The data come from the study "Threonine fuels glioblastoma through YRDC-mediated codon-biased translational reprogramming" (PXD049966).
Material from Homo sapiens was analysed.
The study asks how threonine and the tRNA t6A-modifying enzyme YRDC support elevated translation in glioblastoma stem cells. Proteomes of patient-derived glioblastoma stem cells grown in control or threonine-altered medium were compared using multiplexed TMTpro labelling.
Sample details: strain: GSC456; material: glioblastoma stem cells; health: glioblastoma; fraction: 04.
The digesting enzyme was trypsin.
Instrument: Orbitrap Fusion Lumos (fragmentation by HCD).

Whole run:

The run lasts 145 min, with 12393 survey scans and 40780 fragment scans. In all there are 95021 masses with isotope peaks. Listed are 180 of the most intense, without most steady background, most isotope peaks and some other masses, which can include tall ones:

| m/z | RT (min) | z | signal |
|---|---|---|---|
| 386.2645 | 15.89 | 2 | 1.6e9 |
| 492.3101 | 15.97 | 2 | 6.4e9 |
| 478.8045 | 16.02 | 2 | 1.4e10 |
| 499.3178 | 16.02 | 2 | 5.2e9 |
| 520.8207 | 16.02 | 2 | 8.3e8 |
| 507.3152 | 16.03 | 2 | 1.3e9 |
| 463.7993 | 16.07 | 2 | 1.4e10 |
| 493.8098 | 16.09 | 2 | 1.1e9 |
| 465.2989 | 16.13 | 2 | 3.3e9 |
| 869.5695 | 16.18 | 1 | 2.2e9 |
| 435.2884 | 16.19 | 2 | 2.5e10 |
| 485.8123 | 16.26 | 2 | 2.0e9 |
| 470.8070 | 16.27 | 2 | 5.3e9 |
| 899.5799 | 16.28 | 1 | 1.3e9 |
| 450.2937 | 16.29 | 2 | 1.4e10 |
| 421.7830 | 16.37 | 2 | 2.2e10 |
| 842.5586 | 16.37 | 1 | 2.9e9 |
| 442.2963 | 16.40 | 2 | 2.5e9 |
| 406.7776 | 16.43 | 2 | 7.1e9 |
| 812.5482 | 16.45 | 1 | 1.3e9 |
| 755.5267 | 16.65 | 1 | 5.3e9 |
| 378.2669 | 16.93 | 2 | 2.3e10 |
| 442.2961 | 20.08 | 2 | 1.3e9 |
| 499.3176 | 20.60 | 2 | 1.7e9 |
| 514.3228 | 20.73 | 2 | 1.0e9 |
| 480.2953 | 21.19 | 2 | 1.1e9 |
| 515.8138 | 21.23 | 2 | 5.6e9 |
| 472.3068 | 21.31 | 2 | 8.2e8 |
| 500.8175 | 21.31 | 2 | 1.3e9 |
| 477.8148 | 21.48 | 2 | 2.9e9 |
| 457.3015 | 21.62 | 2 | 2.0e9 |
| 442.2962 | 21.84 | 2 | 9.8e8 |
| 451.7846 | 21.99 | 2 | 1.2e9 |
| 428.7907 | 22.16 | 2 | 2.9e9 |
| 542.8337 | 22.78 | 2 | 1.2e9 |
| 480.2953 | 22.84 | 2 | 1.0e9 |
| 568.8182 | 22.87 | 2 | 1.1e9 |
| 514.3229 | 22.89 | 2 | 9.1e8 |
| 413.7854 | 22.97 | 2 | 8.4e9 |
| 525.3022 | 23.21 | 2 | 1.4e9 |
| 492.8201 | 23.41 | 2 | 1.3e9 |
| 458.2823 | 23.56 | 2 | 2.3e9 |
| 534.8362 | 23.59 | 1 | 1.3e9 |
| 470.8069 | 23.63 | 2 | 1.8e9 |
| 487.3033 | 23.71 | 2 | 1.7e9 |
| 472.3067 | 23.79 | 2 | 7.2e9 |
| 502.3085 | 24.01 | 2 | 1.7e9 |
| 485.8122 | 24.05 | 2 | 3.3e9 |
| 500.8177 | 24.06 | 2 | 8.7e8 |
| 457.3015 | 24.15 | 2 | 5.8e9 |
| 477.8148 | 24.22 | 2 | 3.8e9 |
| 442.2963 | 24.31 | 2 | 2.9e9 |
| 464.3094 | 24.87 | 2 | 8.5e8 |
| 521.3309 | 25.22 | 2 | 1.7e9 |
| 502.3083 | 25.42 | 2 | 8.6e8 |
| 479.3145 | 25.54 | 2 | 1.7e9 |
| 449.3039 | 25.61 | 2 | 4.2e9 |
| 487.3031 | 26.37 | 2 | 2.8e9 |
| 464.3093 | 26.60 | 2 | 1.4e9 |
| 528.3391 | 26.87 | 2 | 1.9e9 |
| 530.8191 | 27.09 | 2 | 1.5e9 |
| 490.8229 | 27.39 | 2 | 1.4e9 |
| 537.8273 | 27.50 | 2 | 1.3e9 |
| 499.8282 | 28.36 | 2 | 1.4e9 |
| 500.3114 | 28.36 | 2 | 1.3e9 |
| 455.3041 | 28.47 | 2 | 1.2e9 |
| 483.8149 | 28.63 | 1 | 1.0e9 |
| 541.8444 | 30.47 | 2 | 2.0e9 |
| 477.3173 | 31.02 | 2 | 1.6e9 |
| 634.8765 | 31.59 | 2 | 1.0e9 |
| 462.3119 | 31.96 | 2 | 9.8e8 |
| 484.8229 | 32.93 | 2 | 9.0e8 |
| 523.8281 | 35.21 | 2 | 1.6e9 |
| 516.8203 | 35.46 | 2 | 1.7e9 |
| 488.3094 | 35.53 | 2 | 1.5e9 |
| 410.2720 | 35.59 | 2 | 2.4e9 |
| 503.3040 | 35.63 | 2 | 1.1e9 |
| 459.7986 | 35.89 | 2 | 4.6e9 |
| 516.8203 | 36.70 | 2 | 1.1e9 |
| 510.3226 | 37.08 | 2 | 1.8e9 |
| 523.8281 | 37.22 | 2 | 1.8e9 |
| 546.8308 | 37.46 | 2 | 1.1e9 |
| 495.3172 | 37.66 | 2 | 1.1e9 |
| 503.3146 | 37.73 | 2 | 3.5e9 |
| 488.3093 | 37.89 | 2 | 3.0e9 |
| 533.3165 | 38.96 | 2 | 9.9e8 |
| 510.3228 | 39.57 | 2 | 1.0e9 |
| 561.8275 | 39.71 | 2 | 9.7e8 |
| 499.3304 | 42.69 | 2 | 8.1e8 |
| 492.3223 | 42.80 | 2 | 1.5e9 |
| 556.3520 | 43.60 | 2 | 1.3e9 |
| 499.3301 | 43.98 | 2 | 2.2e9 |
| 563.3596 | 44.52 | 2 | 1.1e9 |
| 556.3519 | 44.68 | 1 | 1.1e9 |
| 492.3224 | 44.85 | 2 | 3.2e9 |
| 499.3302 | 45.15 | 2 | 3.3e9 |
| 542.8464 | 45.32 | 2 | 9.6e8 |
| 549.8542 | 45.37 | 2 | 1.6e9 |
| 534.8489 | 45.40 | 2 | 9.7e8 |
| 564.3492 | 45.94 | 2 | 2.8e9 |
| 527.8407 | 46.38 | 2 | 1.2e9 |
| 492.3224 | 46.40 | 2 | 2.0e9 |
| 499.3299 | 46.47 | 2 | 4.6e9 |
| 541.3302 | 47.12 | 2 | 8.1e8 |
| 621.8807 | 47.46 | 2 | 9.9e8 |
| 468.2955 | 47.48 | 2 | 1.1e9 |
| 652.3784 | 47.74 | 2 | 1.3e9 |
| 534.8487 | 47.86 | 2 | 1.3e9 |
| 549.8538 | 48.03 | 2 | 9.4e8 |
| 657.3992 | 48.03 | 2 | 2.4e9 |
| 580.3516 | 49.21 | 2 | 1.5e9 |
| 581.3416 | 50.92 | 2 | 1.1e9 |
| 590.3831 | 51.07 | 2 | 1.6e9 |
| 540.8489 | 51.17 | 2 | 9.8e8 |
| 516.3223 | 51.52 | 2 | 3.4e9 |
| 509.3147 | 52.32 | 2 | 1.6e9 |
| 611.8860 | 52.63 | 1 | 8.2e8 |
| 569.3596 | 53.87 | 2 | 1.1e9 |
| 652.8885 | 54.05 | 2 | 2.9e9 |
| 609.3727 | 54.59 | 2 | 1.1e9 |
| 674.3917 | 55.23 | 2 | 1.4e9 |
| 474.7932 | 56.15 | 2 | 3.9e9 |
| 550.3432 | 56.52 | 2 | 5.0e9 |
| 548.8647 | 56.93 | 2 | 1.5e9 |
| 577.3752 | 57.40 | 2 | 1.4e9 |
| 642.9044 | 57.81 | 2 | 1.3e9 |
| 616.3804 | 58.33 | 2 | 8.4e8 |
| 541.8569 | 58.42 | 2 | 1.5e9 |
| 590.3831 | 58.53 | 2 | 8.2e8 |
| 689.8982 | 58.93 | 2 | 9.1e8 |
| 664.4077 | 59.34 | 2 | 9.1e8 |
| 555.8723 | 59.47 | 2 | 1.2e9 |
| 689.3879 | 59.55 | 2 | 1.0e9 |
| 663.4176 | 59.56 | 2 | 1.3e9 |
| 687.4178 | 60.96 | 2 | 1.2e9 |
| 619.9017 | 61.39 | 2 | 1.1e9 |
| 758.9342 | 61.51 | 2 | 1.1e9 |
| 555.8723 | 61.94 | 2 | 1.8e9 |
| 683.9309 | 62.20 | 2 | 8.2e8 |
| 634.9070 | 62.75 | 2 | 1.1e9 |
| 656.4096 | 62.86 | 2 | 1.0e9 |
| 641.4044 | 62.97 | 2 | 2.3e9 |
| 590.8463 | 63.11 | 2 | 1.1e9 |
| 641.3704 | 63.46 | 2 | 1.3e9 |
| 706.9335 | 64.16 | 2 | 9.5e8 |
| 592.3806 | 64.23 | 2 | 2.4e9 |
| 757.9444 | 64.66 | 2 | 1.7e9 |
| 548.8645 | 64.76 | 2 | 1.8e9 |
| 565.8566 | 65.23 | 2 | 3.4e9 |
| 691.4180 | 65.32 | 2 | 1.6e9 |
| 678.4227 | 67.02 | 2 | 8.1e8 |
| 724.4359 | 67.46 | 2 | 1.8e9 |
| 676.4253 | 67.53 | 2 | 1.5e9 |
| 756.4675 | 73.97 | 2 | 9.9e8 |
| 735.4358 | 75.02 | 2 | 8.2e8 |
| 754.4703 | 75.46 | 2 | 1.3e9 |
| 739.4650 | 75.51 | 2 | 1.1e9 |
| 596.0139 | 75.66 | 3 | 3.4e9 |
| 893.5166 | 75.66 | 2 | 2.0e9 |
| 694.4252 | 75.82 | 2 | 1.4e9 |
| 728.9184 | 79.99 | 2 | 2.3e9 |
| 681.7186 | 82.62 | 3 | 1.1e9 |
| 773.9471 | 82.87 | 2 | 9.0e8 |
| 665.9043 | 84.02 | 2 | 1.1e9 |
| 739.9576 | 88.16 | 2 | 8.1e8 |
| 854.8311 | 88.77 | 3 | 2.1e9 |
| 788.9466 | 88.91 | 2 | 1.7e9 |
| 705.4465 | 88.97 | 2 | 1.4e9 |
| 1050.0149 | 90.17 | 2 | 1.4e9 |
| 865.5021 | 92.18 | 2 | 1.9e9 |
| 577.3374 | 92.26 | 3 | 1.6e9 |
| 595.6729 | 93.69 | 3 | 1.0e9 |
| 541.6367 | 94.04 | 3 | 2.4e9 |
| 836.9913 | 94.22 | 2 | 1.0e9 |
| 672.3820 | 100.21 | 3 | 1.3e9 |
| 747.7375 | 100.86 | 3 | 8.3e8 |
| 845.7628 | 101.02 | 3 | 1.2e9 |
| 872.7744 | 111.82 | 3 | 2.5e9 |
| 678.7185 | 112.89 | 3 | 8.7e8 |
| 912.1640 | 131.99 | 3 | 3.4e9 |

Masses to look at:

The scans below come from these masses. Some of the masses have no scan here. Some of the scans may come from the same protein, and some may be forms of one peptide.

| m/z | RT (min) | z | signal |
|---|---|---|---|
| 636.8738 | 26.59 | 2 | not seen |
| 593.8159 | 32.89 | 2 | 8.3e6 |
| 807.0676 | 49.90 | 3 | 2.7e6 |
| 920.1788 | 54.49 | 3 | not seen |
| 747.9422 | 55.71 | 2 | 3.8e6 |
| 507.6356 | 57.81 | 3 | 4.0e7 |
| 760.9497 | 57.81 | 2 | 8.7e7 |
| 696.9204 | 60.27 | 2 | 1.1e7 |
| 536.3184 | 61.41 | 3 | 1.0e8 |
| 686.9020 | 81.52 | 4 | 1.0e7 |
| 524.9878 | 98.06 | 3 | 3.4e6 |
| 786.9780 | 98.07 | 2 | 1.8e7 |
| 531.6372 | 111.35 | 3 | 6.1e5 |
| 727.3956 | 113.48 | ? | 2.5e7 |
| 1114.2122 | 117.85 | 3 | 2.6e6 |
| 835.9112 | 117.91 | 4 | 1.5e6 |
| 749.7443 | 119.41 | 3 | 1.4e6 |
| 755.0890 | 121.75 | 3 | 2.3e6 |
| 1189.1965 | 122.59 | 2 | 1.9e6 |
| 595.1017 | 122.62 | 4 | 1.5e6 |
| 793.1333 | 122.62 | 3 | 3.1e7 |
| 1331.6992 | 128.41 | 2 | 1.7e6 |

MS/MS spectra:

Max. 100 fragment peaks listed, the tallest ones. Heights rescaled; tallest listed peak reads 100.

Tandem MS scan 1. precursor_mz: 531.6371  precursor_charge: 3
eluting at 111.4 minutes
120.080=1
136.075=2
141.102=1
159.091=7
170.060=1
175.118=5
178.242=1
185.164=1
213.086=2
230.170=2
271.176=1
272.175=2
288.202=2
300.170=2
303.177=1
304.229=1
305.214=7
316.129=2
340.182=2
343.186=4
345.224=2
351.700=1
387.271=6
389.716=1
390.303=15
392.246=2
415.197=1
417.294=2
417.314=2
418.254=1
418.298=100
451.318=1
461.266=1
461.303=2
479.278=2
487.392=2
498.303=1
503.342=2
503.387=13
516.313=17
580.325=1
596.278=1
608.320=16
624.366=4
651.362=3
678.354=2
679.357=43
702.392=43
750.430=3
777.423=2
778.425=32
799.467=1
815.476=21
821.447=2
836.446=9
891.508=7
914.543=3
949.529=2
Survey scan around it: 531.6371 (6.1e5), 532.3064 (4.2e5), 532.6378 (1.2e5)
Peak labels: 159.091 is Imm-W, 175.118 is y1, 271.176 is y2-NH3, 272.175 is internal IW-CO, 288.202 is y2, 300.170 is internal IW, 305.214 is tag ion, 316.129 is internal WE, 343.186 is y5-NH3²⁺, 351.700 is y5²⁺, 387.271 is y3, 392.246 is b1, 415.197 is internal WEV, 461.266 is b2-H2O, 479.278 is b2, 498.303 is y4-H2O, 516.313 is y4, 580.325 is a3, 608.320 is b3, 651.362 is a4, 679.357 is b4, 702.392 is y5, 750.430 is a5, 778.425 is b5, 815.476 is y6, 891.508 is b6, 914.543 is y7
Proposed peptide: (tmtpro)-SSEAVIWEVLR (prob. 0.99)

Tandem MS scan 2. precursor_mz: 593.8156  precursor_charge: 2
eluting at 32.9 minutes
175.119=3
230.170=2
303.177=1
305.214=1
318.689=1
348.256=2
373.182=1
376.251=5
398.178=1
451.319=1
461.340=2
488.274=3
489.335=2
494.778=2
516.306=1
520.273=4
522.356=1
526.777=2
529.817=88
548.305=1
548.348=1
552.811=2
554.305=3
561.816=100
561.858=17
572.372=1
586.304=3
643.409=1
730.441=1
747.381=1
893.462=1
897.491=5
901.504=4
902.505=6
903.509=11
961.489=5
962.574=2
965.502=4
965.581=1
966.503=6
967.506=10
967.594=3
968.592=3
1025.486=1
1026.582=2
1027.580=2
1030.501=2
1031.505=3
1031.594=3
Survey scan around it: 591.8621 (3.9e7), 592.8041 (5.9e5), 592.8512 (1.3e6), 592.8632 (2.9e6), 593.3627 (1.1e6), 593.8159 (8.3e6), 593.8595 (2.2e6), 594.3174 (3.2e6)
Peak labels: 175.119 is y1, 305.214 is tag ion, 348.256 is a1, 376.251 is b1, 461.340 is a2, 489.335 is b2, 561.816 is precursor-CH4SO²⁺, 572.372 is b3-CH4SO, 643.409 is b4-CH4SO, 730.441 is b5-CH4SO, 747.381 is y7-CH4SO
Proposed peptide: (tmtpro)-ALM(ox)ASM(ox)AR (prob. 0.90)

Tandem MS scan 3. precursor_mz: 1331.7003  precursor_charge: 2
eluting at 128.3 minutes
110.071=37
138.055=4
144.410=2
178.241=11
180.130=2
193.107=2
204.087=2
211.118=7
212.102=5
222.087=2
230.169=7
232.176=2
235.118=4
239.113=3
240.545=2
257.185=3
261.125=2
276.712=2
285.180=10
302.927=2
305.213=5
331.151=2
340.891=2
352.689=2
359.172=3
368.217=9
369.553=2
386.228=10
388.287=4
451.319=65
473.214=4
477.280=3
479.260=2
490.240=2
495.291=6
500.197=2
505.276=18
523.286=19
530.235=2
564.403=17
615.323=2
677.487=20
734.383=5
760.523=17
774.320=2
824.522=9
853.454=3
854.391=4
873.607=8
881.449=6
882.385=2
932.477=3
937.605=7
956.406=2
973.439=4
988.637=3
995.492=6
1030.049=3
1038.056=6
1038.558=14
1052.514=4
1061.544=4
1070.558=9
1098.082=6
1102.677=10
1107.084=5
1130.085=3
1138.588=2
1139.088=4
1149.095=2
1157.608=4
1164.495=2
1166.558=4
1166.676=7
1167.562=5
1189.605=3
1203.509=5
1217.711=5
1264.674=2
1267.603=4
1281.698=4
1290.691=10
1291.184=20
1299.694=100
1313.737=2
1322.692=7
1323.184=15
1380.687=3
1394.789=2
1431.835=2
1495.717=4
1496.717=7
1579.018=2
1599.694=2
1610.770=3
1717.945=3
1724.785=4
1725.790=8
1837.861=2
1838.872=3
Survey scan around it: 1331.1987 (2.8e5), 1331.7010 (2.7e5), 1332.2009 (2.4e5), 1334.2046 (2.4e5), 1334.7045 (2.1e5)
Peak labels: -
Proposed peptide: not identified

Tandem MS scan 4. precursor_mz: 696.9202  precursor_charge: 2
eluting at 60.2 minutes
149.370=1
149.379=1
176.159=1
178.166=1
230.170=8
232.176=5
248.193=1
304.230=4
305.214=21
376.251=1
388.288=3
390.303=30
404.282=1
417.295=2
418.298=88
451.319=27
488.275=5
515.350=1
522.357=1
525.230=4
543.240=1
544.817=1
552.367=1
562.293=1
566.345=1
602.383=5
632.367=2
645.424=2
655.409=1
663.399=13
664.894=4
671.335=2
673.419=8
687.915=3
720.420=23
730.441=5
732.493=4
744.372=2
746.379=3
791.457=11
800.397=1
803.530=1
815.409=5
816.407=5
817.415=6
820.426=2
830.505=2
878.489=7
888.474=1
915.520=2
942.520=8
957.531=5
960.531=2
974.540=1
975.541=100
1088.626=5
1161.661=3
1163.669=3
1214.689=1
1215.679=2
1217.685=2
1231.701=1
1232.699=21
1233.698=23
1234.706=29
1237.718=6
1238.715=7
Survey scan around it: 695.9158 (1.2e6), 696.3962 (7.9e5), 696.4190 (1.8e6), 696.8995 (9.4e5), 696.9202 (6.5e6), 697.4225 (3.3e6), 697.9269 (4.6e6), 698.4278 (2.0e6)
Peak labels: 305.214 is tag ion, 390.303 is a1, 418.298 is b1, 451.319 is y1, 488.275 is y7²⁺, 515.350 is b2, 525.230 is internal PSAGPD, 566.345 is y2, 602.383 is b3, 645.424 is a4, 655.409 is b4-H2O, 663.399 is y3, 673.419 is b4, 687.915 is precursor-H2O²⁺, 720.420 is y4, 730.441 is b5, 791.457 is y5, 878.489 is y6, 942.520 is b7, 957.531 is y7-H2O, 975.541 is y7
Proposed peptide: (tmtpro)-LPSAGPDK(tmtpro) (prob. 0.99)

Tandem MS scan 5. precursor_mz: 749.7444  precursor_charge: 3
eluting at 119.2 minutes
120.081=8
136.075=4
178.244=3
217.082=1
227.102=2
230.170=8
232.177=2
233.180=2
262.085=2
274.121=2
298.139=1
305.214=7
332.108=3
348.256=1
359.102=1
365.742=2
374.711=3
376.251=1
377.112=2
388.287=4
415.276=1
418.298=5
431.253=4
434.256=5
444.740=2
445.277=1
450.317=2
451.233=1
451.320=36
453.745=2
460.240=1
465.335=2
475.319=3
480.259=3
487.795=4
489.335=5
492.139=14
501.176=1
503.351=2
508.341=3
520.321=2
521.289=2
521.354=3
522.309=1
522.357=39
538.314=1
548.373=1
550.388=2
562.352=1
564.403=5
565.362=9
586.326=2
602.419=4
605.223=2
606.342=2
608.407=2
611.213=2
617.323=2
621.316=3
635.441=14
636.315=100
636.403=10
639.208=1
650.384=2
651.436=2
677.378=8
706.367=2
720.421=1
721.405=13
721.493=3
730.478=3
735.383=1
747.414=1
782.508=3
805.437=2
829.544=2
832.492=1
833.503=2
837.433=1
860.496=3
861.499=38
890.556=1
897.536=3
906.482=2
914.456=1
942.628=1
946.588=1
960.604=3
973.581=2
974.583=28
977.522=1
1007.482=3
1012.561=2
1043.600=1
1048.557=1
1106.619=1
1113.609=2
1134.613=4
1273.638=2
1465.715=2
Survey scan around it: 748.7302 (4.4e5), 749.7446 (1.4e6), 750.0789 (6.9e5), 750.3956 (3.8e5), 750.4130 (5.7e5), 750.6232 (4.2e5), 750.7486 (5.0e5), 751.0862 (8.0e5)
Peak labels: 120.081 is Imm-F, 305.214 is tag ion, 332.108 is internal TDD, 359.102 is internal C(cam)TD-H2O, 377.112 is internal C(cam)TD, 451.320 is y1, 475.319 is b2, 492.139 is internal C(cam)TDD, 522.357 is y2, 562.352 is b3, 635.441 is y3, 677.378 is b4, 782.508 is y4, 833.503 is a6, 861.499 is b6, 897.536 is y5, 946.588 is a7, 974.583 is b7, 1012.561 is y6, 1106.619 is a8, 1113.609 is y7, 1134.613 is b8, 1273.638 is y8, 1465.715 is b11
Proposed peptide: (tmtpro)-GLSDALIC(cam)TDDFIAK(tmtpro) (prob. 0.98)

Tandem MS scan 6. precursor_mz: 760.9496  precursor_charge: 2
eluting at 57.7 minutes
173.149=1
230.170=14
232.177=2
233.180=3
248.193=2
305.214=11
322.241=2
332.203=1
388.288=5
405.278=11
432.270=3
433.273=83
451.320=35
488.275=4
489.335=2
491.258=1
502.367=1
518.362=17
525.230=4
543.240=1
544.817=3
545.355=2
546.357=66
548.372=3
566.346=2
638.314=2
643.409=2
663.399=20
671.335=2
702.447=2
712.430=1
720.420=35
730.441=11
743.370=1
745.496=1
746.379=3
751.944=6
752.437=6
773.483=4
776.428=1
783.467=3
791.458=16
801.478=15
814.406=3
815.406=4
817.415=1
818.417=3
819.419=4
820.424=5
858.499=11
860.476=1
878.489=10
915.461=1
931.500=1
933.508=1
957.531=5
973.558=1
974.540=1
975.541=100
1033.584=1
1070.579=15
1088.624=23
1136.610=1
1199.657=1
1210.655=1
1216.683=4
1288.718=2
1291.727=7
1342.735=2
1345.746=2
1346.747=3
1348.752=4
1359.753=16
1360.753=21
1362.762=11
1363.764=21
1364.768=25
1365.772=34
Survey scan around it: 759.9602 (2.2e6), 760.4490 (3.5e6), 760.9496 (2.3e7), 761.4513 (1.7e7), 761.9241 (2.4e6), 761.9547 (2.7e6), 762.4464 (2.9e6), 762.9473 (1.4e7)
Relative to scan 4, the neutral mass is about 128.06 Da heavier. Shared peaks include that scan's y1, y2, y3, y4, y5, y6, y7 and y7²⁺. Shifted by that mass: that scan's b1 to 546.357 (b2 here), b2 to 643.409 (b3 here), b3 to 730.441 (b4 here), b4 to 801.478 (b5 here), b5 to 858.499 (b6 here).
Peak labels: 305.214 is tag ion, 405.278 is a1, 433.273 is b1, 451.320 is y1, 488.275 is y7²⁺, 518.362 is a2, 525.230 is internal PSAGPD, 544.817 is y8²⁺, 546.357 is b2, 566.346 is y2, 643.409 is b3, 663.399 is y3, 702.447 is a4, 712.430 is b4-H2O, 720.420 is y4, 730.441 is b4, 751.944 is precursor-H2O²⁺, 752.437 is precursor-NH3²⁺, 773.483 is a5, 783.467 is b5-H2O, 791.458 is y5, 801.478 is b5, 858.499 is b6, 860.476 is y6-H2O, 878.489 is y6, 957.531 is y7-H2O, 975.541 is y7, 1070.579 is b8, 1088.624 is y8
Proposed peptide: (tmtpro)-QLPSAGPDK(tmtpro) (prob. 0.99)

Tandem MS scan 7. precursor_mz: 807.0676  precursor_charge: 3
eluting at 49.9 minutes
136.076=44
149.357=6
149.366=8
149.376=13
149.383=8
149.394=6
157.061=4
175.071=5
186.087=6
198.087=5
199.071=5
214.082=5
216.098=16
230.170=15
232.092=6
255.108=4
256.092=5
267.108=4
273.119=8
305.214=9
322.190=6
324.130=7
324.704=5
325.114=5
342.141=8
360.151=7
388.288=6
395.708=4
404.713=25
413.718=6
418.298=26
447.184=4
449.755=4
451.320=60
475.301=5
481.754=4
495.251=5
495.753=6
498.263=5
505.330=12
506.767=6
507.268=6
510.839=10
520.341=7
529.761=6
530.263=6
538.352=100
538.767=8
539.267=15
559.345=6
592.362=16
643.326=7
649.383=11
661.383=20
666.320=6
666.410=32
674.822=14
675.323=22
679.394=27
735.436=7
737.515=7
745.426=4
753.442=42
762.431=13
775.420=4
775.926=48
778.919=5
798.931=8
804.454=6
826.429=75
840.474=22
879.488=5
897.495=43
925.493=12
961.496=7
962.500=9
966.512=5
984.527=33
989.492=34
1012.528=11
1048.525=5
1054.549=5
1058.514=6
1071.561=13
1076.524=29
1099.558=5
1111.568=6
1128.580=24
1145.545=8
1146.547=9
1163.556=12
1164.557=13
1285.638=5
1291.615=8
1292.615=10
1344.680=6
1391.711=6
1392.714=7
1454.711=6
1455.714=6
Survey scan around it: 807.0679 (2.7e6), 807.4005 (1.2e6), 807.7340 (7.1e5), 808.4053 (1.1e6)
Peak labels: 136.076 is Imm-Y, 157.061 is internal SS-H2O, 175.071 is internal SS, 186.087 is internal QG, 198.087 is internal SQ-H2O, 214.082 is internal GSS-H2O, 216.098 is internal SQ, 232.092 is internal GSS, 255.108 is internal SQG-H2O, 273.119 is internal SQG, 305.214 is tag ion, 324.704 is y3-H2O²⁺, 360.151 is internal SSQG, 418.298 is b1, 451.320 is y1, 505.330 is b2, 520.341 is y2-H2O, 538.352 is y2, 592.362 is b3, 649.383 is y3-NH3, 661.383 is b4-H2O, 666.410 is y3, 679.394 is b4, 735.436 is y4-H2O, 753.442 is y4, 762.431 is b5-CH4SO, 826.429 is b5, 840.474 is y5, 879.488 is y6-H2O, 897.495 is y6, 925.493 is b6-CH4SO, 961.496 is a6, 962.500 is a6 isotope, 966.512 is y7-H2O, 984.527 is y7, 989.492 is b6, 1012.528 is b7-CH4SO, 1048.525 is a7, 1058.514 is b7-H2O, 1071.561 is y8, 1076.524 is b7, 1099.558 is b8-CH4SO, 1128.580 is y9, 1145.545 is b8-H2O, 1146.547 is b8-H2O isotope, 1163.556 is b8, 1164.557 is b8 isotope, 1291.615 is b9, 1292.615 is b9 isotope
Proposed peptide: (tmtpro)-LSSSM(ox)YSSQGSSGSSQSK(tmtpro) (prob. 0.99)

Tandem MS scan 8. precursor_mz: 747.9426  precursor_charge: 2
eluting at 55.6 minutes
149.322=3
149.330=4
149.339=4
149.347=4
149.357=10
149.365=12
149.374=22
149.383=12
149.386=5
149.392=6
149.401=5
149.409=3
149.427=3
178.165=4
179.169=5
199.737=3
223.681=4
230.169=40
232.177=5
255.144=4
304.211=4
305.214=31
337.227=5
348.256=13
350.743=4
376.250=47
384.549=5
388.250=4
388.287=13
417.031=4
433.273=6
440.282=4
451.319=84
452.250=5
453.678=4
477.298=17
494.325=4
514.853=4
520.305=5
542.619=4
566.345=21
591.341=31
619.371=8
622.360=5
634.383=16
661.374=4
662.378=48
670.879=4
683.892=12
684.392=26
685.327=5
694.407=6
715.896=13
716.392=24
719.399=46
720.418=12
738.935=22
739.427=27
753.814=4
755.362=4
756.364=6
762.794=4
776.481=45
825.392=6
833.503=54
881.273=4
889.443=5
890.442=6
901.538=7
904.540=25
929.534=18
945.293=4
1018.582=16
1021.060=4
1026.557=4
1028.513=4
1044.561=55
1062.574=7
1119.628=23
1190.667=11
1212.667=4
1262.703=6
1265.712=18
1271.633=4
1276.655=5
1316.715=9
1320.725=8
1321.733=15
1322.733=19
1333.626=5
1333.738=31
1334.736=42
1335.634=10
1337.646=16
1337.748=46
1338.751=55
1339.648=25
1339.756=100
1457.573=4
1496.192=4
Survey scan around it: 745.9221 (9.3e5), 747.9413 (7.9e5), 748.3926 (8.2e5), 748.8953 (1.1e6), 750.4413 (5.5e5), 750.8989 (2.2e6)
Peak labels: 305.214 is tag ion, 348.256 is a1, 376.250 is b1, 451.319 is y1, 477.298 is b2, 566.345 is y2, 591.341 is b3, 634.383 is a4, 662.378 is b4, 719.399 is b5, 738.935 is precursor-H2O²⁺, 739.427 is precursor-NH3²⁺, 776.481 is y4, 833.503 is y5, 901.538 is a7, 904.540 is y6, 929.534 is b7, 1018.582 is y7, 1026.557 is b8-H2O, 1044.561 is b8, 1119.628 is y8
Proposed peptide: (tmtpro)-ATNAGPLDK(tmtpro) (prob. 0.99)

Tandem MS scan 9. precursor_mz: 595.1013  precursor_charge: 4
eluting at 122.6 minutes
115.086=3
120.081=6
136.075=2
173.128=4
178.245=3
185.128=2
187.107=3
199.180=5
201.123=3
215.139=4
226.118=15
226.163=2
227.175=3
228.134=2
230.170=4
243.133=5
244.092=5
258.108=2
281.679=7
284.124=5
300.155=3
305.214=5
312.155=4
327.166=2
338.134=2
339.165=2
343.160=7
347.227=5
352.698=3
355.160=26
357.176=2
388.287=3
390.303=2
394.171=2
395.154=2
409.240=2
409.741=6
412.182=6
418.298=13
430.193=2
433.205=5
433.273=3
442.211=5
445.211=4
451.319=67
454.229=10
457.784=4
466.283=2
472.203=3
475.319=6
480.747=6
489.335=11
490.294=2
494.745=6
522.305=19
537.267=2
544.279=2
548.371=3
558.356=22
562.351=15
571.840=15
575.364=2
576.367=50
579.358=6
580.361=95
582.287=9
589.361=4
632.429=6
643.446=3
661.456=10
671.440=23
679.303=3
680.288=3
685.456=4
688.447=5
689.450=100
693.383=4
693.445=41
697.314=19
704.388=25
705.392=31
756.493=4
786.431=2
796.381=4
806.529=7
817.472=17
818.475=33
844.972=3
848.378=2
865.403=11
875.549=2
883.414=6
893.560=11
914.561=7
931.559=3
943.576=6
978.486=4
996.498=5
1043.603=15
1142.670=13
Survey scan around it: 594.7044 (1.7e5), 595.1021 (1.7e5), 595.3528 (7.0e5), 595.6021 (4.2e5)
Peak labels: 173.128 is internal SL-CO, 187.107 is internal VS, 199.180 is internal LL-CO, 201.123 is internal SL, 215.139 is internal LE-CO, 226.118 is internal PQ, 226.163 is y1²⁺, 227.175 is internal LL, 228.134 is internal VQ, 243.133 is internal LE, 244.092 is internal QD, 258.108 is internal QE, 281.679 is y2-H2O²⁺, 305.214 is tag ion, 339.165 is internal QEV-H2O, 343.160 is internal VQD, 347.227 is y3²⁺, 355.160 is internal PQE, 357.176 is internal QEV, 390.303 is a1, 418.298 is b1, 430.193 is internal QDVS, 451.319 is y1, 454.229 is internal PQEV, 472.203 is internal EVQD, 489.335 is b2, 548.371 is a3, 558.356 is b3-H2O, 562.351 is y2-H2O, 576.367 is b3, 580.361 is y2, 582.287 is internal PQEVQ, 661.456 is a4, 671.440 is b4-H2O, 689.450 is b4, 693.445 is y3, 697.314 is internal PQEVQD, 806.529 is y4, 844.972 is y12²⁺, 875.549 is y5-H2O, 893.560 is y5, 914.561 is b6, 1043.603 is b7, 1142.670 is b8
Proposed peptide: (tmtpro)-IASLPQEVQDVSLLEK(tmtpro) (prob. 0.99)

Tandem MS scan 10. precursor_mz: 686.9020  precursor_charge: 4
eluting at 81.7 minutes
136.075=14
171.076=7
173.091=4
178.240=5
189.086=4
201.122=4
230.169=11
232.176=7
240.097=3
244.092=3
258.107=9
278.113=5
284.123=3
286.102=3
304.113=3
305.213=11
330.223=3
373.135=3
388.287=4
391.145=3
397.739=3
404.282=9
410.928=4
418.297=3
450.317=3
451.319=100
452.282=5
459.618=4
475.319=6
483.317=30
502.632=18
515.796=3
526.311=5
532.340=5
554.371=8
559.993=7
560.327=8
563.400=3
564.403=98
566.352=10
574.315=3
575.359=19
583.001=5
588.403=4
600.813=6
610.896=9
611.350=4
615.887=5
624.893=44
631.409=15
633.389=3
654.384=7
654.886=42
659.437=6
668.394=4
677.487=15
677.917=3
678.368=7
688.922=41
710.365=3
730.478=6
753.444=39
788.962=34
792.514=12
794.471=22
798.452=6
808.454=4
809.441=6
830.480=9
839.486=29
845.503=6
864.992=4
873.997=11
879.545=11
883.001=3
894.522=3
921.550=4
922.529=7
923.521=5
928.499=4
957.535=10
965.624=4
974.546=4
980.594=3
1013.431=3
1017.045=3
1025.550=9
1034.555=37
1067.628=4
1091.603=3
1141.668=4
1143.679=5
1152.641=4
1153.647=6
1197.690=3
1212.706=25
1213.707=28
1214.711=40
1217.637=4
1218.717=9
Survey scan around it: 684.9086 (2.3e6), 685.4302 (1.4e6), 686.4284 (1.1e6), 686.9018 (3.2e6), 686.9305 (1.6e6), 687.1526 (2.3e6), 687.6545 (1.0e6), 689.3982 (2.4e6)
Peak labels: 171.076 is internal TS-H2O, 173.091 is internal AT, 189.086 is internal TS, 240.097 is internal QE-H2O, 258.107 is internal QE, 286.102 is internal TSD-H2O, 304.113 is internal TSD, 305.213 is tag ion, 391.145 is internal STSD, 404.282 is b1, 451.319 is y1, 483.317 is b3²⁺, 564.403 is y2, 566.352 is b5-H2O²⁺, 575.359 is b5²⁺, 611.350 is y9-H2O²⁺, 615.887 is b6-H2O²⁺, 624.893 is b6²⁺, 677.487 is y3, 688.922 is b7²⁺, 753.444 is b8²⁺, 788.962 is b9²⁺, 792.514 is y4, 830.480 is b10-H2O²⁺, 839.486 is b10²⁺, 873.997 is b11-H2O²⁺, 879.545 is y5, 883.001 is b11²⁺, 965.624 is b3, 980.594 is y6, 1025.550 is b14-H2O²⁺, 1034.555 is b14²⁺, 1067.628 is y7
Proposed peptide: (tmtpro)-VK(tmtpro)EPSVQEATSTSDILK(tmtpro) (prob. 0.99)

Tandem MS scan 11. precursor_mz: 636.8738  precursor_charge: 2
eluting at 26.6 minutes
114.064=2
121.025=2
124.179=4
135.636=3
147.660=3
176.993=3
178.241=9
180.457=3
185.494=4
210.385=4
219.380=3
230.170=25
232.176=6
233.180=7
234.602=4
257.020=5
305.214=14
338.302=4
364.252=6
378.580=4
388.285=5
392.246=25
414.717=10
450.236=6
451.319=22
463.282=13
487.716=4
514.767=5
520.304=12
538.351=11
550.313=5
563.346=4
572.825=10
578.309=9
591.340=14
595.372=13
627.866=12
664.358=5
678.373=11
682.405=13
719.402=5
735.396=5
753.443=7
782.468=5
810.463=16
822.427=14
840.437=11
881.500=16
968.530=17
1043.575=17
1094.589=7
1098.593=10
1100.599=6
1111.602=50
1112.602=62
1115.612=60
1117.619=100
Peak labels: 305.214 is tag ion, 364.252 is a1, 392.246 is b1, 451.319 is y1, 463.282 is b2, 520.304 is b3, 538.351 is y2, 563.346 is a4, 591.340 is b4, 595.372 is y3, 627.866 is precursor-H2O²⁺, 678.373 is b5, 682.405 is y4, 735.396 is b6, 753.443 is y5, 810.463 is y6, 822.427 is b7, 881.500 is y7
Proposed peptide: (tmtpro)-SAGASGSK(tmtpro) (prob. 0.99)

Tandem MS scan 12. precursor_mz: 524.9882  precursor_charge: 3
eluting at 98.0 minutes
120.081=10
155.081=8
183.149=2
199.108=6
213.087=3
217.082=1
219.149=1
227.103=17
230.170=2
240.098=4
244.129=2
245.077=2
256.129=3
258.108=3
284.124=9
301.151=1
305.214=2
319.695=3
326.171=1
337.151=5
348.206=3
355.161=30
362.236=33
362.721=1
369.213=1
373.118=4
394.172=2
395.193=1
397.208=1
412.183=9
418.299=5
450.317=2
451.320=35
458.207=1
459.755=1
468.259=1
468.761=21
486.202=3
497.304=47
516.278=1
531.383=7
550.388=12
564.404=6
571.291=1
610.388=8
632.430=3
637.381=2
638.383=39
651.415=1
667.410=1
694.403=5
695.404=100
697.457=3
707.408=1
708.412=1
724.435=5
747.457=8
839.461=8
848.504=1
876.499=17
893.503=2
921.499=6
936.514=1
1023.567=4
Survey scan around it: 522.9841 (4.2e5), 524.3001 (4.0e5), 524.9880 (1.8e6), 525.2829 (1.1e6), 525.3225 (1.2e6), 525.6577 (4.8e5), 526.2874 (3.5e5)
Peak labels: 120.081 is Imm-F, 305.214 is tag ion, 418.299 is b1, 451.320 is y1, 531.383 is b2, 550.388 is y2, 632.430 is b3, 697.457 is y3, 747.457 is b4, 848.504 is a5, 876.499 is b5, 1023.567 is b6
Proposed peptide: (tmtpro)-LITDEFVK(tmtpro) (prob. 0.99)

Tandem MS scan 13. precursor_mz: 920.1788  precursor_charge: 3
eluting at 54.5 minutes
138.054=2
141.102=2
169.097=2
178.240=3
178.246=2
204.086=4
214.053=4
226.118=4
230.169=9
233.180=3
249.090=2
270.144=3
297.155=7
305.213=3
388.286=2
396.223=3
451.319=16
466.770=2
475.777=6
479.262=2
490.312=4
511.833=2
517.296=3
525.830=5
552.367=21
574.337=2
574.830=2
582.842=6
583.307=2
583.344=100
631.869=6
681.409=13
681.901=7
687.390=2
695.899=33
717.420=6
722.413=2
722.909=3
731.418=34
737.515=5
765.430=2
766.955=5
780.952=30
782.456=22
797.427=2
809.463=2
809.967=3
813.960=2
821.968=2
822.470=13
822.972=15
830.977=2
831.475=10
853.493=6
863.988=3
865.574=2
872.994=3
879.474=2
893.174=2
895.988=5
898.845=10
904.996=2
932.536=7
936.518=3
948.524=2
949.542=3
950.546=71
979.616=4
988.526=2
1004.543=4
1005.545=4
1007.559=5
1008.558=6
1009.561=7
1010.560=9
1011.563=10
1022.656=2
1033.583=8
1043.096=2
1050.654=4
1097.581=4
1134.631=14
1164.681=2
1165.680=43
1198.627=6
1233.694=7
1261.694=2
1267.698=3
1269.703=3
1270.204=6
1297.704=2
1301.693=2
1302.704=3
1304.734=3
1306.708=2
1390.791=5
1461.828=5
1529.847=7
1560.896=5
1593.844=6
Peak labels: 141.102 is internal PA-CO, 169.097 is internal PA, 226.118 is internal PQ, 249.090 is internal TM(ox), 270.144 is internal PAT, 297.155 is internal PQA, 305.213 is tag ion, 396.223 is internal PQAV, 451.319 is y1, 466.770 is y6-H2O²⁺, 475.777 is y6²⁺, 490.312 is b3²⁺, 525.830 is b4²⁺, 552.367 is y2, 574.337 is b5-H2O²⁺, 574.830 is b5-NH3²⁺, 583.344 is b5²⁺, 631.869 is b6²⁺, 681.409 is y3, 687.390 is b7-NH3²⁺, 695.899 is b7²⁺, 722.413 is b8-H2O²⁺, 722.909 is b8-NH3²⁺, 731.418 is b8²⁺, 737.515 is b1, 765.430 is y4-NH3, 780.952 is b9²⁺, 782.456 is y4, 797.427 is y12²⁺, 822.470 is b10-H2O²⁺, 822.972 is b10-H2O²⁺ isotope, 831.475 is b10²⁺, 853.493 is y5, 865.574 is b2, 895.988 is b11-H2O²⁺, 898.845 is precursor-CH4SO³⁺, 904.996 is b11²⁺, 932.536 is y6-H2O, 950.546 is y6, 979.616 is b3, 1022.656 is a4, 1033.583 is y7-CH4SO, 1050.654 is b4, 1097.581 is y7, 1134.631 is y8-CH4SO, 1165.680 is b5, 1198.627 is y8, 1233.694 is y9-CH4SO, 1297.704 is y9, 1304.734 is y10-CH4SO, 1390.791 is b7, 1461.828 is b8, 1529.847 is y12-CH4SO, 1560.896 is b9, 1593.844 is y12
Proposed peptide: (tmtpro)-K(tmtpro)QNADPQAVTM(ox)PATETK(tmtpro) (prob. 0.99)

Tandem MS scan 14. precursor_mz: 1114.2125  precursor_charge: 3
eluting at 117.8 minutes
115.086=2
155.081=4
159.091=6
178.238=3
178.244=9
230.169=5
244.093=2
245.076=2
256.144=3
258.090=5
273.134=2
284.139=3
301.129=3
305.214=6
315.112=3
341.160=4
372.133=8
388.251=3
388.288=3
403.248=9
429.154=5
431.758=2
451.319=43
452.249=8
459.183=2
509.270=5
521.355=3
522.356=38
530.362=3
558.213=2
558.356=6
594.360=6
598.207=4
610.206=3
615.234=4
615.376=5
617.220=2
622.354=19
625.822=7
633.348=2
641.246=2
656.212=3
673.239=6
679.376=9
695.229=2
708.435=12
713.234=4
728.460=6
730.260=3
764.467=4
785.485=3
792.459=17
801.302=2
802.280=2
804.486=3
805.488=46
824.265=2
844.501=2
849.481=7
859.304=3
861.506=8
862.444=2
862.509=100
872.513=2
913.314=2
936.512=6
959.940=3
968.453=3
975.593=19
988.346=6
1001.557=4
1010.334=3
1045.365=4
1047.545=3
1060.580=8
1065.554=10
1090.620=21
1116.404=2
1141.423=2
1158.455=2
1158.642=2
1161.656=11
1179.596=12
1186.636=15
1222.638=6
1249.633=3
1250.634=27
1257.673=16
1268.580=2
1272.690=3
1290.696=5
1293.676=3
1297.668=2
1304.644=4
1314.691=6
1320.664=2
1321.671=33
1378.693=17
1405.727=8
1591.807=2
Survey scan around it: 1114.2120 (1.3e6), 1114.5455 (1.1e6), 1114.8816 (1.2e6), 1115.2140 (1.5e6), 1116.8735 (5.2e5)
Peak labels: 155.081 is internal GP, 159.091 is Imm-W, 244.093 is internal EN, 245.076 is internal DE, 256.144 is internal PW-CO, 258.090 is internal PC(cam), 273.134 is internal NW-CO, 284.139 is internal PW, 301.129 is internal NW, 305.214 is tag ion, 315.112 is internal GPC(cam), 341.160 is internal GPW, 372.133 is internal PC(cam)N, 403.248 is y4²⁺, 429.154 is internal GPC(cam)N, 431.758 is y5²⁺, 451.319 is y1, 452.249 is b1, 509.270 is b2, 522.356 is y2, 558.213 is internal PC(cam)NW, 558.356 is b3-CH4SO, 594.360 is a3, 615.376 is b4-CH4SO, 622.354 is b3, 673.239 is internal PC(cam)NWD, 679.376 is b4, 708.435 is y3, 728.460 is b5-CH4SO, 764.467 is a5, 785.485 is b6-CH4SO, 792.459 is b5, 802.280 is internal PC(cam)NWDE, 805.488 is y4, 849.481 is b6, 862.509 is y5, 872.513 is b7-CH4SO, 936.512 is b7, 975.593 is y6, 1001.557 is b8-CH4SO, 1047.545 is b8-H2O, 1065.554 is b8, 1090.620 is y7, 1161.656 is y8, 1179.596 is b9, 1186.636 is b10-CH4SO, 1222.638 is a10, 1250.634 is b10, 1257.673 is b11-CH4SO, 1272.690 is y9-H2O, 1290.696 is y9, 1293.676 is a11, 1304.644 is b11-NH3, 1314.691 is b12-CH4SO, 1321.671 is b11, 1378.693 is b12, 1405.727 is y10, 1591.807 is y11
Proposed peptide: (tmtpro)-M(ox)GIGLGSENAAGPC(cam)NWDEADIGPWAK(tmtpro) (prob. 0.99)

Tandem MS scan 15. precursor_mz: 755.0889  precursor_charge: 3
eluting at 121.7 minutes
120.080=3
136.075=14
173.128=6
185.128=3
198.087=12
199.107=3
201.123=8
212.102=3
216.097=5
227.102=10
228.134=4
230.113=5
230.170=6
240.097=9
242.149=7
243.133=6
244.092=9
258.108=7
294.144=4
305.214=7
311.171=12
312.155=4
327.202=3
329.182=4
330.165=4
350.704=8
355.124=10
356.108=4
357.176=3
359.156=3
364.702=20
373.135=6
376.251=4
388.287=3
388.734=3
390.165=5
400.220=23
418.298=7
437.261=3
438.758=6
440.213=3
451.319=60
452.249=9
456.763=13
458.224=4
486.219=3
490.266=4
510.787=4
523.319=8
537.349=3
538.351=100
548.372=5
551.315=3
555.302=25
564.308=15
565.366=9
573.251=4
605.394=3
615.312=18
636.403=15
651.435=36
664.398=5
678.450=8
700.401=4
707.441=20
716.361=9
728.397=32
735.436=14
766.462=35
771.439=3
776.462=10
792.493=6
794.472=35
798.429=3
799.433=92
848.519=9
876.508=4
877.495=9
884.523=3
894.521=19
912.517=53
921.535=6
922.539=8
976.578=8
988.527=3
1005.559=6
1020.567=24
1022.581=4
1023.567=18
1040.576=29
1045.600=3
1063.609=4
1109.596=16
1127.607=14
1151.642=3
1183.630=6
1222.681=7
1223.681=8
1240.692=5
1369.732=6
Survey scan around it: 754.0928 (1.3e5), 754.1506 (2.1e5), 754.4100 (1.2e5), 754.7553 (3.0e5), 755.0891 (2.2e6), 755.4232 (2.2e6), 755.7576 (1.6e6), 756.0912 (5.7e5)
Peak labels: 136.075 is Imm-Y, 173.128 is internal SL-CO, 185.128 is internal LA, 198.087 is internal QS-H2O, 201.123 is internal SL, 216.097 is internal QS, 230.113 is internal EQ-CO, 240.097 is internal EQ-H2O, 242.149 is internal LQ, 243.133 is internal LE, 244.092 is internal QD, 258.108 is internal EQ, 305.214 is tag ion, 311.171 is internal LQS-H2O, 312.155 is internal SLE-H2O, 329.182 is internal LQS, 330.165 is internal SLE, 355.124 is internal EQD-H2O, 357.176 is internal QDL, 373.135 is internal EQD, 400.220 is internal ALQS, 438.758 is y5-H2O²⁺, 451.319 is y1, 452.249 is b1, 458.224 is internal QSLE, 486.219 is internal LEQD, 538.351 is y2, 551.315 is b2-CH4SO, 615.312 is b2, 651.435 is y3, 664.398 is b3-CH4SO, 700.401 is a3, 728.397 is b3, 735.436 is b4-CH4SO, 766.462 is y4, 771.439 is a4, 799.433 is b4, 848.519 is b5-CH4SO, 876.508 is y5-H2O, 877.495 is y5-NH3, 884.523 is a5, 894.521 is y5, 912.517 is b5, 976.578 is b6-CH4SO, 1005.559 is y6-H2O, 1023.567 is y6, 1040.576 is b6, 1063.609 is b7-CH4SO, 1109.596 is b7-H2O, 1127.607 is b7, 1222.681 is b8-H2O, 1223.681 is y8, 1240.692 is b8, 1369.732 is b9
Proposed peptide: (tmtpro)-M(ox)YLALQSLEQDLSK(tmtpro) (prob. 0.99)

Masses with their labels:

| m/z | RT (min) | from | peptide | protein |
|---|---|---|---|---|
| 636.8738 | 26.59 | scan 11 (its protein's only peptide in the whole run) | (tmtpro)-SAGASGSK(tmtpro) | DENND4B (rests on one peptide) |
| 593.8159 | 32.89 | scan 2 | (tmtpro)-ALM(ox)ASM(ox)AR | MAGED2 |
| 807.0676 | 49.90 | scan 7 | (tmtpro)-LSSSM(ox)YSSQGSSGSSQSK(tmtpro) | MED1 |
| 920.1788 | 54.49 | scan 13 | (tmtpro)-K(tmtpro)QNADPQAVTM(ox)PATETK(tmtpro) | MAGED2 |
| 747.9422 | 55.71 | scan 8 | (tmtpro)-ATNAGPLDK(tmtpro) | MED1 |
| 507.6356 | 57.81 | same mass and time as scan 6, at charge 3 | (tmtpro)-QLPSAGPDK(tmtpro) | ENSA |
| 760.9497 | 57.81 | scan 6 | (tmtpro)-QLPSAGPDK(tmtpro) | ENSA |
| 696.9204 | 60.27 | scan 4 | (tmtpro)-LPSAGPDK(tmtpro) | ENSA |
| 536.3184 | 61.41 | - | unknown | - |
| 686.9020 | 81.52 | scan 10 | (tmtpro)-VK(tmtpro)EPSVQEATSTSDILK(tmtpro) | SRRM1 |
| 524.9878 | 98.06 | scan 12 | (tmtpro)-LITDEFVK(tmtpro) | MAGED2 (or a close relative) |
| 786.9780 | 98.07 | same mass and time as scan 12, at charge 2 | (tmtpro)-LITDEFVK(tmtpro) | MAGED2 (or a close relative) |
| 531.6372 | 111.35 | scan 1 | (tmtpro)-SSEAVIWEVLR | MAGED2 |
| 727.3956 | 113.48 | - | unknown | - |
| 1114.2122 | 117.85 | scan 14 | (tmtpro)-M(ox)GIGLGSENAAGPC(cam)NWDEADIGPWAK(tmtpro) | MAGED2 |
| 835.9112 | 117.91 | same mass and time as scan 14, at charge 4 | (tmtpro)-M(ox)GIGLGSENAAGPC(cam)NWDEADIGPWAK(tmtpro) | MAGED2 |
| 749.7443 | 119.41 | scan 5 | (tmtpro)-GLSDALIC(cam)TDDFIAK(tmtpro) | MED1 |
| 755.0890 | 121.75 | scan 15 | (tmtpro)-M(ox)YLALQSLEQDLSK(tmtpro) | MED1 |
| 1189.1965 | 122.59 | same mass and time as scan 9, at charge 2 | (tmtpro)-IASLPQEVQDVSLLEK(tmtpro) | RPRD1B |
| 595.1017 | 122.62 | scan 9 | (tmtpro)-IASLPQEVQDVSLLEK(tmtpro) | RPRD1B |
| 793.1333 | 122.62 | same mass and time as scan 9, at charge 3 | (tmtpro)-IASLPQEVQDVSLLEK(tmtpro) | RPRD1B |
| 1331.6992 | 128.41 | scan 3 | unknown | - |

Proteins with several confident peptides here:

- Scans 1, 2, 12, 13 and 14: 5 peptides of Melanoma-associated antigen D2 (MAGED2, Q9UNF1). These scans cover residues 108-124, 208-215, 386-396, 415-422 and 503-528 of its 606 residues. 1 of the peptides could also come from a close relative.
- Scans 4 and 6: 2 peptides of Alpha-endosulfine (ENSA, O43768). These scans cover residues 81-89 of its 121 residues.
- Scans 5, 7, 8 and 15: 4 peptides of Mediator of RNA polymerase II transcription subunit 1 (MED1, Q15648). These scans cover residues 173-186, 194-202, 482-496 and 1127-1144 of its 1581 residues.